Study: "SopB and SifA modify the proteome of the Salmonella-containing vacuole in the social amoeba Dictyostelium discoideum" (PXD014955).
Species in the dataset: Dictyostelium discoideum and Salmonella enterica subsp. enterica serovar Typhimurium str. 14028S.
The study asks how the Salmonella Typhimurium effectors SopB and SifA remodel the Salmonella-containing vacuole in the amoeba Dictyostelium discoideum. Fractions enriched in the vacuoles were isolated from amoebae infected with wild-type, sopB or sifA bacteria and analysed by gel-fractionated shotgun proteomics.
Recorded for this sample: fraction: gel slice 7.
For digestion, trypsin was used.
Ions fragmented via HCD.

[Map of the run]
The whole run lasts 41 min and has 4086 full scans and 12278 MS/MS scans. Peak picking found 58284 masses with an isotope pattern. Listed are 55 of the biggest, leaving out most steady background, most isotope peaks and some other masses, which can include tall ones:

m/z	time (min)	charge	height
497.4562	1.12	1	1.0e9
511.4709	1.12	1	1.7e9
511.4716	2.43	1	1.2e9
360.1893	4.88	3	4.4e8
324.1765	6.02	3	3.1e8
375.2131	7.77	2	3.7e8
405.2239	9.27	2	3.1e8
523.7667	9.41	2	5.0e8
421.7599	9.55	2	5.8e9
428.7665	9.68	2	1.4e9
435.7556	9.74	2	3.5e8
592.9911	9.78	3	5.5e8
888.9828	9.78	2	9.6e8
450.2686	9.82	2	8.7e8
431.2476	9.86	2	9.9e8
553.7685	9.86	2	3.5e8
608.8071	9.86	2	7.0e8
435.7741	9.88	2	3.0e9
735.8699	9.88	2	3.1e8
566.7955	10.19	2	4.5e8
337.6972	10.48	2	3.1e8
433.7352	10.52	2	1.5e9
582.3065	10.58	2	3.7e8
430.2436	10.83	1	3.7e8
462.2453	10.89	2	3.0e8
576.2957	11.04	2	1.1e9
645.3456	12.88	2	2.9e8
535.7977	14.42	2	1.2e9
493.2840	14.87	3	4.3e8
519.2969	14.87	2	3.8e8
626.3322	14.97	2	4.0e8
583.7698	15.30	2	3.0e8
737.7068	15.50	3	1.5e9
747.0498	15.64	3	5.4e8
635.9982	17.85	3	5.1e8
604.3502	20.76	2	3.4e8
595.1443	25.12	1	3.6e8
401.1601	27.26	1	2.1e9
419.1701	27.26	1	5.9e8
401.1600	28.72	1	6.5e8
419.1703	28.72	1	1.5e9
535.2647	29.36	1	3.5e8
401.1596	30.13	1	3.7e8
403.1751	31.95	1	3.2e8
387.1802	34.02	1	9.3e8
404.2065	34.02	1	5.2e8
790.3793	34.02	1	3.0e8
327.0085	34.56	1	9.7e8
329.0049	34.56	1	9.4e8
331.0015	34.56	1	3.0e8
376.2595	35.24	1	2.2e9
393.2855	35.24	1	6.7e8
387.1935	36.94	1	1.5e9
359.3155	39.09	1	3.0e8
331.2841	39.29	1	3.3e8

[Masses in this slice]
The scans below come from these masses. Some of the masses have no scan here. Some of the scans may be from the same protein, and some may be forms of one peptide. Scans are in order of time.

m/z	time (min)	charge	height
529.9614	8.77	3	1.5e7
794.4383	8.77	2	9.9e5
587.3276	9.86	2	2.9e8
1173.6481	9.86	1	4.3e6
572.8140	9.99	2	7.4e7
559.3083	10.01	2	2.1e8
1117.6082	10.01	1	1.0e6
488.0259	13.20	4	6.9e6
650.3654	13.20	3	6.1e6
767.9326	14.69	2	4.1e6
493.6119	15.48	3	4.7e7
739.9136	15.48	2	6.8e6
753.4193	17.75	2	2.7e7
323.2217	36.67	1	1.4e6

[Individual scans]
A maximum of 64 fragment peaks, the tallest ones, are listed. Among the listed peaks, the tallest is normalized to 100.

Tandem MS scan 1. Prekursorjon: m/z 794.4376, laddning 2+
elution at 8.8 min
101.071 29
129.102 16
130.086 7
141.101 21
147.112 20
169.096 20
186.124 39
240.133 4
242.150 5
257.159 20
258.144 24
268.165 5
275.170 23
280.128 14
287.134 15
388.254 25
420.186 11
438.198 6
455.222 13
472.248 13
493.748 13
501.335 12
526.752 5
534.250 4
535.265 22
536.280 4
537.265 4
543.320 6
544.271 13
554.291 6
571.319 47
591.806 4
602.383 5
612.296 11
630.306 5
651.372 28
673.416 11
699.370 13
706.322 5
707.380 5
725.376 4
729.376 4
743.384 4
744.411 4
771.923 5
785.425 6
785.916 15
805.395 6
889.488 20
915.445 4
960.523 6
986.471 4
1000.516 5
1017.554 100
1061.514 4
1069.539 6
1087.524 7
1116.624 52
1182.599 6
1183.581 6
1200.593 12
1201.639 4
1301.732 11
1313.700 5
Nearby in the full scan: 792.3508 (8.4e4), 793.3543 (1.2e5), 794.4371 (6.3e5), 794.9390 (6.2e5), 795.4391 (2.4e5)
Fragment ions: {"1017.55": "y10+", "1116.62": "y11+", "571.32": "b5+", "101.07": "Imm-Q", "651.37": "y12++", "388.25": "y3+", "258.14": "y2-NH3+", "275.17": "y2+", "535.27": "b11-H2O++", "147.11": "y1+", "257.16": "y2-H2O+", "889.49": "y8+", "129.10": "y1-H2O+", "287.13": "b3+", "785.92": "prec-NH3++", "472.25": "b4+", "544.27": "b11++", "455.22": "b4-NH3+", "493.75": "b10++", "699.37": "b7+", "1200.59": "b12+", "501.34": "y4+", "1301.73": "y12+", "673.42": "y6+", "1087.52": "b11+", "130.09": "y1-NH3+", "543.32": "a5+", "1069.54": "b11-H2O+", "785.43": "prec-H2O++", "554.29": "b5-NH3+", "1182.60": "b12-H2O+", "960.52": "y9+", "1183.58": "b12-NH3+", "242.15": "int LQ", "1313.70": "b13+", "1000.52": "y10-NH3+", "602.38": "y5+", "591.81": "b12-H2O++", "915.45": "b9+", "986.47": "b10+"}
Suggested sequence: TGQK(+57.02)VGASEATLLQK (high)

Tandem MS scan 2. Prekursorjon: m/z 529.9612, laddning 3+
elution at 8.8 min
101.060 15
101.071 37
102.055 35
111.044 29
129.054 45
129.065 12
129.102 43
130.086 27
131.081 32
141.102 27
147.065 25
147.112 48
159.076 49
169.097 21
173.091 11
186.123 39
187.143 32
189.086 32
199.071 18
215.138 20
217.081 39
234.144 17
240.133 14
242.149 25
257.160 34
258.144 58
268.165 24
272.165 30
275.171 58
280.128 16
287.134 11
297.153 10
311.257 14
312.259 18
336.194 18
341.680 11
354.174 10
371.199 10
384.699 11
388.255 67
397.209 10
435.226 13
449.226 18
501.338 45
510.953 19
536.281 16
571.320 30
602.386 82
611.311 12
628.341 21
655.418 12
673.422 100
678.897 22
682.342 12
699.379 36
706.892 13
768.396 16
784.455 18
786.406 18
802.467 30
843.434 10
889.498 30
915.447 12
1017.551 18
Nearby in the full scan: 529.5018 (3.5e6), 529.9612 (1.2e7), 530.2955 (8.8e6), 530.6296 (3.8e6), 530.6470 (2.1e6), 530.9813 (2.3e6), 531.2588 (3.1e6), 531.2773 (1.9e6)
The same neutral mass as scan 1, at another charge and at about the same time. Shared peaks include that scan's y1+, y2+, y3+, y4+, y5+, y6+, y8+ and y10+.
Fragment ions: {"673.42": "y6+", "602.39": "y5+", "388.26": "y3+", "258.14": "y2-NH3+", "275.17": "y2+", "159.08": "b2+", "147.11": "y1+", "501.34": "y4+", "129.10": "y1-H2O+", "217.08": "int SE", "101.07": "Imm-Q", "699.38": "b7+", "102.06": "Imm-E", "257.16": "y2-H2O+", "131.08": "a2+", "187.14": "int TL-CO", "189.09": "int SE-CO", "889.50": "y8+", "571.32": "b5+", "802.47": "y7+", "130.09": "y1-NH3+", "242.15": "int LQ", "628.34": "b6+", "215.14": "int TL", "784.46": "y7-H2O+", "1017.55": "y10+", "199.07": "int SE-H2O", "786.41": "b8+", "449.23": "b9-H2O++", "768.40": "b8-H2O+", "706.89": "y13-NH3++", "915.45": "b9+", "611.31": "b6-NH3+", "682.34": "b7-NH3+", "655.42": "y6-H2O+", "129.07": "int GA", "287.13": "b3+", "384.70": "b8-H2O++", "341.68": "b7-NH3++", "173.09": "int AT"}
Suggested sequence: TGQK(+57.02)VGASEATLLQK (moderate); or (+57.02)-TGQKVGASEATLLQK (very low)
These differ only in where the modification sits.

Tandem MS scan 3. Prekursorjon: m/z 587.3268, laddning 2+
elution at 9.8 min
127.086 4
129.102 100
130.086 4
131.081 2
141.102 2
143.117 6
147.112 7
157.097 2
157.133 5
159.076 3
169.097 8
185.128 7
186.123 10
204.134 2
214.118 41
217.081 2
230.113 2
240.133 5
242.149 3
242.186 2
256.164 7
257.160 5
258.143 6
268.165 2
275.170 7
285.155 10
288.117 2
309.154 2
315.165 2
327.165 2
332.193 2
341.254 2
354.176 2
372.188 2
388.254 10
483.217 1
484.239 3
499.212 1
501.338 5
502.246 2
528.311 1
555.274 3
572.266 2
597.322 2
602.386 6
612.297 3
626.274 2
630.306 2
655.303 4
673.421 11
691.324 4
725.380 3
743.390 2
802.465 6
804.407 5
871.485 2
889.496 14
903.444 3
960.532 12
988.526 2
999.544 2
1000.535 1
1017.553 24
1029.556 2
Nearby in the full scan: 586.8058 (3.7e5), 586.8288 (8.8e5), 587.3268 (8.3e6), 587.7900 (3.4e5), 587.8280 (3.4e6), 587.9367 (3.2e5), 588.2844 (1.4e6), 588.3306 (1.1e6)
Compared with scan 1, this peptide measures about 414.22 Da lighter. Shared peaks include scan 1's y2+, y3+, y4+, y5+, y6+, y8+, y9+ and y10+. Moved by the same mass: that scan's b5+ to 157.10 (b1+ here), b7+ to 285.16 (b3+ here).
Fragment ions: {"129.10": "a1+", "214.12": "b2+", "1017.55": "y10+", "889.50": "y8+", "960.53": "y9+", "673.42": "y6+", "285.16": "b3+", "388.25": "y3+", "186.12": "a2+", "275.17": "y2+", "147.11": "y1+", "258.14": "y2-NH3+", "602.39": "y5+", "802.47": "y7+", "257.16": "a3+", "501.34": "y4+", "655.30": "b7-H2O+", "130.09": "y1-NH3+", "242.15": "int LQ", "159.08": "int AS", "288.12": "int ASE", "157.10": "b1+", "217.08": "int SE", "354.18": "b4-H2O+", "372.19": "b4+", "871.49": "y8-H2O+", "999.54": "y10-H2O+", "572.27": "b6+", "131.08": "int AS-CO", "1000.54": "y10-NH3+", "483.22": "b5-H2O+"}
Suggested sequence: (+57.02)-VGASEATLLQK (high)

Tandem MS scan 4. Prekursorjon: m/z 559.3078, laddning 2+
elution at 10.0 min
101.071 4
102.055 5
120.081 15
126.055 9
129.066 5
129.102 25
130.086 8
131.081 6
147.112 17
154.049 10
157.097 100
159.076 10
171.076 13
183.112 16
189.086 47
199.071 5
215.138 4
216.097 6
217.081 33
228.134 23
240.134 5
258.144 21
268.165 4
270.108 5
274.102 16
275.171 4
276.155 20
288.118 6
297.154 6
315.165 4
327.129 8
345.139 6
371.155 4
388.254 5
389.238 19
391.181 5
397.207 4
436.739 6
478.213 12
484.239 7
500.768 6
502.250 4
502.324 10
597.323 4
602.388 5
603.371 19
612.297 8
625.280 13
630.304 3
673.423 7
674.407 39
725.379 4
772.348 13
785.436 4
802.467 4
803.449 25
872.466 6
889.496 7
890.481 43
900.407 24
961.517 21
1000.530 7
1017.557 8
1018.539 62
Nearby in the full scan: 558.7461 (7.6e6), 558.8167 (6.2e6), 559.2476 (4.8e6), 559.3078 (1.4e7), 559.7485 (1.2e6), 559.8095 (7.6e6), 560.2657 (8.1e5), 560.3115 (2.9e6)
Fragment ions: {"157.10": "b2+", "1018.54": "y10+", "189.09": "int SE-CO", "890.48": "y8+", "674.41": "y6+", "217.08": "int SE", "129.10": "a2+", "803.45": "y7+", "228.13": "b3+", "258.14": "y2-H2O+", "961.52": "y9+", "276.16": "y2+", "603.37": "y5+", "389.24": "y3+", "147.11": "y1+", "502.32": "y4+", "159.08": "int AS", "130.09": "y1-NH3+", "1000.53": "y10-H2O+", "216.10": "int GAS", "500.77": "y10-H2O++", "288.12": "int ASE", "872.47": "y8-H2O+", "345.14": "int GASE", "131.08": "int AS-CO", "436.74": "y8-H2O++", "297.15": "b4-H2O+", "270.11": "int ASE-H2O", "199.07": "int SE-H2O", "129.07": "int GA", "102.06": "Imm-E", "101.07": "int GA-CO", "315.17": "b4+", "785.44": "y7-H2O+", "215.14": "int TL"}
Suggested sequence: VGASEATLLQ(+0.98)K (very high)

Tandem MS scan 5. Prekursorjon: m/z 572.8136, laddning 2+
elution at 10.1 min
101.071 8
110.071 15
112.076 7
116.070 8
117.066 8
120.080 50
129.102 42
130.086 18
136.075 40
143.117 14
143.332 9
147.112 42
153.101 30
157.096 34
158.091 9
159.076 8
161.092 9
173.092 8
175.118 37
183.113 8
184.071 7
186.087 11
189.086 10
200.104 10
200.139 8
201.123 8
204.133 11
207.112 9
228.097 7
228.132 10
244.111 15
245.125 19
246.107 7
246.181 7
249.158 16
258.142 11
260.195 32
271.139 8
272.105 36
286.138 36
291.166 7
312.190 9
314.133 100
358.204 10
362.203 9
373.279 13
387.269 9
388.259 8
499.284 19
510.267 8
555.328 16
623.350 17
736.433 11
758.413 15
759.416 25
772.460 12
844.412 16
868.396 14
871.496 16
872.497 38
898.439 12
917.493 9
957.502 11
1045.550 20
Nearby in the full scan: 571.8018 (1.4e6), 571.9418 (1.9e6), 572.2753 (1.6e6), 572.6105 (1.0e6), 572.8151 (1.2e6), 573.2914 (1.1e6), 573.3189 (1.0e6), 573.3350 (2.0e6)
Against scan 4, this peptide measures about 27.01 Da heavier. Shared peaks include scan 4's b2+, b3+ and y1+. Moved by the same mass: scan 4's y8+ to 917.49, y10+ to 1045.55.
Fragment ions: {"129.10": "a2+", "147.11": "y1+", "157.10": "b2+", "1045.55": "y10+", "130.09": "y1-NH3+", "258.14": "y2-NH3+", "228.13": "b3+", "917.49": "y8+", "200.14": "a3+", "388.26": "y3+", "101.07": "Imm-Q"}
Suggested sequence: VGAS(+27.99)EATLLQK (moderate); or VGASEAT(+27.99)LLQK (very low)
These differ only in where the modification sits.

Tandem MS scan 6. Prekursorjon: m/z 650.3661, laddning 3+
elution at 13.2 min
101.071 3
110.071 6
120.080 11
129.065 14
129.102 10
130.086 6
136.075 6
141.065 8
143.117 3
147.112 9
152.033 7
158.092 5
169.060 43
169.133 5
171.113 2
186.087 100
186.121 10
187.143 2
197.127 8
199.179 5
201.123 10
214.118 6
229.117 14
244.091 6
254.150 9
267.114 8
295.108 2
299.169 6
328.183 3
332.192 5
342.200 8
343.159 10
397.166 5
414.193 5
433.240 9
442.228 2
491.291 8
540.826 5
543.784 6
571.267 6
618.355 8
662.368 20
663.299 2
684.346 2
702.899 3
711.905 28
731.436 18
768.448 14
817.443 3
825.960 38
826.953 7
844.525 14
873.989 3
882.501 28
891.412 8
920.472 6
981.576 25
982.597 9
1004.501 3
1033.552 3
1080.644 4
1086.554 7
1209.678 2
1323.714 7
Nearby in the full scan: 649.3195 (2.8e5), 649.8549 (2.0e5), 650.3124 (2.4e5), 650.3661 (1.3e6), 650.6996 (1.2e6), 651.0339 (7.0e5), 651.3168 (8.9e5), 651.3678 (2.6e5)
Fragment ions: {"186.09": "b2+", "169.06": "b2-NH3+", "825.96": "y14++", "711.91": "y12++", "882.50": "y15++", "981.58": "y8+", "662.37": "y11++", "731.44": "y6+", "768.45": "y13++", "844.53": "y7+", "229.12": "int ID", "201.12": "int ID-CO", "129.10": "y1-H2O+", "186.12": "int VN-CO", "343.16": "int VNE", "433.24": "y4+", "147.11": "y1+", "618.36": "y5+", "342.20": "int IDI", "491.29": "y8++", "1323.71": "y11+", "130.09": "y1-NH3+", "244.09": "int NE", "299.17": "b3+", "214.12": "int VN", "110.07": "Imm-H", "414.19": "b4+", "540.83": "y9++", "332.19": "y3+", "397.17": "b4-NH3+", "158.09": "a2+", "1080.64": "y9+", "817.44": "y14-NH3++", "101.07": "Imm-Q", "702.90": "y12-H2O++", "328.18": "int DIV", "873.99": "y15-NH3++", "1209.68": "y10+", "442.23": "int DIVN"}
Suggested sequence: GQIDIVNEVHIIK(+57.02)TGQK (high)

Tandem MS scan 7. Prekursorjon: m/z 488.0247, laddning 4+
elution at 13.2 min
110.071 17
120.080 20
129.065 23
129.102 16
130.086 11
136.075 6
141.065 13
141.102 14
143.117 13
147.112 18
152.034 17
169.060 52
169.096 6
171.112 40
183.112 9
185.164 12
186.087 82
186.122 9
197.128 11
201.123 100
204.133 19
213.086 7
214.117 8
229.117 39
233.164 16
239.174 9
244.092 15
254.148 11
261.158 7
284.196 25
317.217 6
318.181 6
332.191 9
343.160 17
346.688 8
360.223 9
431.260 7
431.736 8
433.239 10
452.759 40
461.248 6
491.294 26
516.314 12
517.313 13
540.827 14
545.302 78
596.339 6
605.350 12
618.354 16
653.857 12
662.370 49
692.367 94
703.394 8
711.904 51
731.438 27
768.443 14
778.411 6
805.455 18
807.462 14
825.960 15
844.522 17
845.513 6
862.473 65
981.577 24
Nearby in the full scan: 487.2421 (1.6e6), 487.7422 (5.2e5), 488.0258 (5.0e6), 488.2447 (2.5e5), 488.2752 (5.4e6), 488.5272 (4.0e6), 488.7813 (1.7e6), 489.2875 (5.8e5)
The same neutral mass as scan 6, at another charge and at about the same time. Shared peaks include that scan's y7+, y8+, y8++, y9++, y11++, y12++, y13++ and y14++.
Fragment ions: {"186.09": "b2+", "169.06": "b2-NH3+", "711.90": "y12++", "662.37": "y11++", "731.44": "y6+", "491.29": "y8++", "981.58": "y8+", "147.11": "y1+", "110.07": "Imm-H", "343.16": "int VNE", "844.52": "y7+", "618.35": "y5+", "129.10": "y1-H2O+", "825.96": "y14++", "768.44": "y13++", "540.83": "y9++", "653.86": "y11-NH3++", "605.35": "y10++", "130.09": "y1-NH3+", "433.24": "y4+", "332.19": "y3+", "703.39": "y12-NH3++", "596.34": "y10-H2O++"}
Suggested sequence: GQIDIVNEVHIIK(+57.02)TGQK (high)

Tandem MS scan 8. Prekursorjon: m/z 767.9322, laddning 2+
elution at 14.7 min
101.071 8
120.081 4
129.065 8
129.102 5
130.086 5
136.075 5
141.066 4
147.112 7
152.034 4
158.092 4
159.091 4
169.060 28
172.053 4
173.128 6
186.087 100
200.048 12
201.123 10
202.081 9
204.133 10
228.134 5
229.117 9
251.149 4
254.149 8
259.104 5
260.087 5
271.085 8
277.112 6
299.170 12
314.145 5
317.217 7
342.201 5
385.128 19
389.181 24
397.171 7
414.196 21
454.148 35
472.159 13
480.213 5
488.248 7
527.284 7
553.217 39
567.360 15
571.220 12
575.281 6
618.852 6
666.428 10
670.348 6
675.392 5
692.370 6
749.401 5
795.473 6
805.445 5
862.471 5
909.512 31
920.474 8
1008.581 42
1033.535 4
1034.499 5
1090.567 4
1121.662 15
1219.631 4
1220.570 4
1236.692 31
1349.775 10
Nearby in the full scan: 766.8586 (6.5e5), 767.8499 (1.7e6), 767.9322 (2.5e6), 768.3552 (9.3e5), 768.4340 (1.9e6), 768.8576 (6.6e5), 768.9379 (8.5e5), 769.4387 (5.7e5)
Fragment ions: {"186.09": "b2+", "1008.58": "y8+", "1236.69": "y10+", "909.51": "y7+", "169.06": "b2-NH3+", "414.20": "b4+", "567.36": "y4+", "1121.66": "y9+", "299.17": "b3+", "666.43": "y5+", "201.12": "int ID-CO", "1349.78": "y11+", "229.12": "int ID", "101.07": "Imm-Q", "527.28": "b5+", "397.17": "b4-NH3+", "147.11": "y1+", "618.85": "y10++", "795.47": "y6+", "129.10": "y1-H2O+", "675.39": "y11++", "342.20": "int IDI", "130.09": "y1-NH3+", "158.09": "a2+"}
Suggested sequence: GQIDIVNEVH(+57.02)IIK (low)

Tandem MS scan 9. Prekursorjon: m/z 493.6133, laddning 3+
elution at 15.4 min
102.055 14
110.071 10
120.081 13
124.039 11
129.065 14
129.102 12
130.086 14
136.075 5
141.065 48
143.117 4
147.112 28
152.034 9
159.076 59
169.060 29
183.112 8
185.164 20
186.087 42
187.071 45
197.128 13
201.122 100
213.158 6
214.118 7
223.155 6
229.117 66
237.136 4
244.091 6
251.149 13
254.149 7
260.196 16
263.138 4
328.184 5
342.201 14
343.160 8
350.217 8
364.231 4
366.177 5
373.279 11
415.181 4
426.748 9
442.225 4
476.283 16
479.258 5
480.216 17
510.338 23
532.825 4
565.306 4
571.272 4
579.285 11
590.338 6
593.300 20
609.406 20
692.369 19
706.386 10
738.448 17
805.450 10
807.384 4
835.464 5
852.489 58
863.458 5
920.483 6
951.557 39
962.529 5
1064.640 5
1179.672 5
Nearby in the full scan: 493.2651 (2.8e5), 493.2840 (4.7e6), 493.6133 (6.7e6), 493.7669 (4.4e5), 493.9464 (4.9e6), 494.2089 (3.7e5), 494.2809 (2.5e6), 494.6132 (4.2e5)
Fragment ions: {"201.12": "int ID-CO", "229.12": "int ID", "159.08": "a2+", "852.49": "y7+", "187.07": "b2+", "951.56": "y8+", "169.06": "b2-H2O+", "147.11": "y1+", "510.34": "y4+", "609.41": "y5+", "185.16": "int IV-CO", "738.45": "y6+", "480.22": "int NEVH", "260.20": "y2+", "476.28": "y8++", "102.06": "Imm-E", "130.09": "y1-NH3+", "342.20": "int IDI", "251.15": "int HI", "129.10": "y1-H2O+", "373.28": "y3+", "110.07": "Imm-H", "426.75": "y7++", "343.16": "int VNE", "350.22": "int VHI", "214.12": "int VN", "213.16": "int IV", "223.16": "int HI-CO", "590.34": "y10++", "244.09": "int NE", "835.46": "y7-NH3+", "328.18": "int DIV", "366.18": "int EVH", "479.26": "int EVHI", "1064.64": "y9+", "1179.67": "y10+", "237.14": "int VH", "415.18": "b4+", "364.23": "int HII", "442.23": "int DIVN", "532.83": "y9++"}
Suggested sequence: GQ(+0.98)IDIVNEVHIIK (moderate); or GQIDIVNEVHIIK at M+1 (very low)
Either deamidation, or the instrument picked a heavier isotope.

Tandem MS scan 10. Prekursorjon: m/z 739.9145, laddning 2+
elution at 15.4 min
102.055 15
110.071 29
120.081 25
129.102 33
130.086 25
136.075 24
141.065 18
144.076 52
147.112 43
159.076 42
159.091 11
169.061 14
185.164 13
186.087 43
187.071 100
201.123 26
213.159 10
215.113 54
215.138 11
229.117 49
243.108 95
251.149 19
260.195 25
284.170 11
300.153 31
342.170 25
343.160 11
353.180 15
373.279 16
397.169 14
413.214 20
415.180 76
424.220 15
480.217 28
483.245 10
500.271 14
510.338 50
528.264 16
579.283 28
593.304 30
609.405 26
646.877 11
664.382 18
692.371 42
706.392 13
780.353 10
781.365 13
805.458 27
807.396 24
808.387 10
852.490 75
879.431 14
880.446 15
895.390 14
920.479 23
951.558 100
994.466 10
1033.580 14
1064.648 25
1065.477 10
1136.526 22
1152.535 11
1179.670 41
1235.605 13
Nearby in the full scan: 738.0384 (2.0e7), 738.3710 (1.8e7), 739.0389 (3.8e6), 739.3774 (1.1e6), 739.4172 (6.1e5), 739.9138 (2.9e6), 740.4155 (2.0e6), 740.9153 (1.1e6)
Fragment ions: {"951.56": "y8+", "187.07": "b2+", "415.18": "b4+", "852.49": "y7+", "510.34": "y4+", "229.12": "int ID", "147.11": "y1+", "159.08": "a2+", "1179.67": "y10+", "129.10": "y1-H2O+", "300.15": "b3+", "110.07": "Imm-H", "480.22": "int NEVH", "201.12": "int ID-CO", "609.41": "y5+", "1064.65": "y9+", "260.20": "y2+", "130.09": "y1-NH3+", "251.15": "int HI", "373.28": "y3+", "528.26": "b5+", "102.06": "Imm-E", "500.27": "a5+", "169.06": "b2-H2O+", "397.17": "b4-H2O+", "185.16": "int IV-CO", "343.16": "int VNE", "646.88": "y11++", "213.16": "int IV"}
Suggested sequence: GQ(+0.98)IDIVNEVHIIK (very high)

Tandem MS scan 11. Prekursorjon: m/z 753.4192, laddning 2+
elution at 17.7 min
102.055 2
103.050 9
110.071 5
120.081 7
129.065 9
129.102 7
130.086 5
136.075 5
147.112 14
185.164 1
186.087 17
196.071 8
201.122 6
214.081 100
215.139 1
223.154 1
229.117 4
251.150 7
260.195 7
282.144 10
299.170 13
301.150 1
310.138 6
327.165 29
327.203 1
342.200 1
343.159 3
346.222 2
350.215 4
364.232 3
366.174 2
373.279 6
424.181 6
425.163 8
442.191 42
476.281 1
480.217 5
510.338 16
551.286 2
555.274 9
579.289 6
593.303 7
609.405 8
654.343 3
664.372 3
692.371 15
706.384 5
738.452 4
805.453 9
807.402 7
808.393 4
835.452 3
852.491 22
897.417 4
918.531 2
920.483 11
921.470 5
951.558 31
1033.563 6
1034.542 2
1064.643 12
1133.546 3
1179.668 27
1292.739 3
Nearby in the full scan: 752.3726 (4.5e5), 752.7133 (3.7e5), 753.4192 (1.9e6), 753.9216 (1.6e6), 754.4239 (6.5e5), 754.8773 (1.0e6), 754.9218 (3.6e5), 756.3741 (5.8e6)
Relative to scan 10, the neutral mass is about 27.01 Da heavier. The peaks in common include that scan's y2+, y3+, y4+, y5+, y7+, y8+, y9+ and y10+. Shifted by that mass: scan 10's b2+ to 214.08, b3+ to 327.17, b4+ to 442.19, b5+ to 555.27.
Fragment ions: {"214.08": "b2+", "442.19": "b4+", "951.56": "y8+", "327.17": "b3+", "1179.67": "y10+", "852.49": "y7+", "186.09": "a2+", "510.34": "y4+", "147.11": "y1+", "299.17": "a3+", "1064.64": "y9+", "555.27": "b5+", "196.07": "b2-H2O+", "425.16": "b4-NH3+", "609.41": "y5+", "260.20": "y2+", "251.15": "int HI", "129.10": "y1-H2O+", "424.18": "b4-H2O+", "310.14": "b3-NH3+", "373.28": "y3+", "201.12": "int ID-CO", "130.09": "y1-NH3+", "110.07": "Imm-H", "480.22": "int NEVH", "738.45": "y6+", "350.22": "int VHI", "229.12": "int ID", "1133.55": "b10+", "364.23": "int HII", "343.16": "int VNE", "654.34": "b6+", "366.17": "int EVH", "102.06": "Imm-E", "342.20": "int IDI", "223.15": "int HI-CO", "327.20": "int IVN", "476.28": "y8++"}
Suggested sequence: (+27.99)-GQIDIVNEVHIIK (high)

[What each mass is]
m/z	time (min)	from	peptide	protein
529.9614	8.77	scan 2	TGQK(+57.02)VGASEATLLQK (uncertain)	rplp0, if the peptide is right
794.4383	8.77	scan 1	TGQK(+57.02)VGASEATLLQK	rplp0
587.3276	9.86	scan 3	(+57.02)-VGASEATLLQK	rplp0
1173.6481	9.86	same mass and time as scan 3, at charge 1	(+57.02)-VGASEATLLQK	rplp0
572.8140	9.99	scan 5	VGAS(+27.99)EATLLQK (site uncertain)	rplp0
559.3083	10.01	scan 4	VGASEATLLQ(+0.98)K	rplp0
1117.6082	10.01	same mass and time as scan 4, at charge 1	VGASEATLLQ(+0.98)K	rplp0
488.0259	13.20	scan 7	GQIDIVNEVHIIK(+57.02)TGQK	rplp0
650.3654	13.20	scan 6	GQIDIVNEVHIIK(+57.02)TGQK	rplp0
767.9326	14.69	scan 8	GQIDIVNEVH(+57.02)IIK (only a guess)	rplp0, if the peptide is right
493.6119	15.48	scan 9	GQ(+0.98)IDIVNEVHIIK (uncertain)	rplp0
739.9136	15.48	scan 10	GQ(+0.98)IDIVNEVHIIK	rplp0
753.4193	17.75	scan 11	(+27.99)-GQIDIVNEVHIIK	rplp0
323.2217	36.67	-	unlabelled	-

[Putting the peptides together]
- Scans 1, 3, 4, 5, 6, 7, 9, 10 and 11: 4 peptides of Large ribosomal subunit protein uL10 (rplp0, P22685). These scans cover residues 149-176 of its 305 residues. Scans 2 and 8 may belong here too.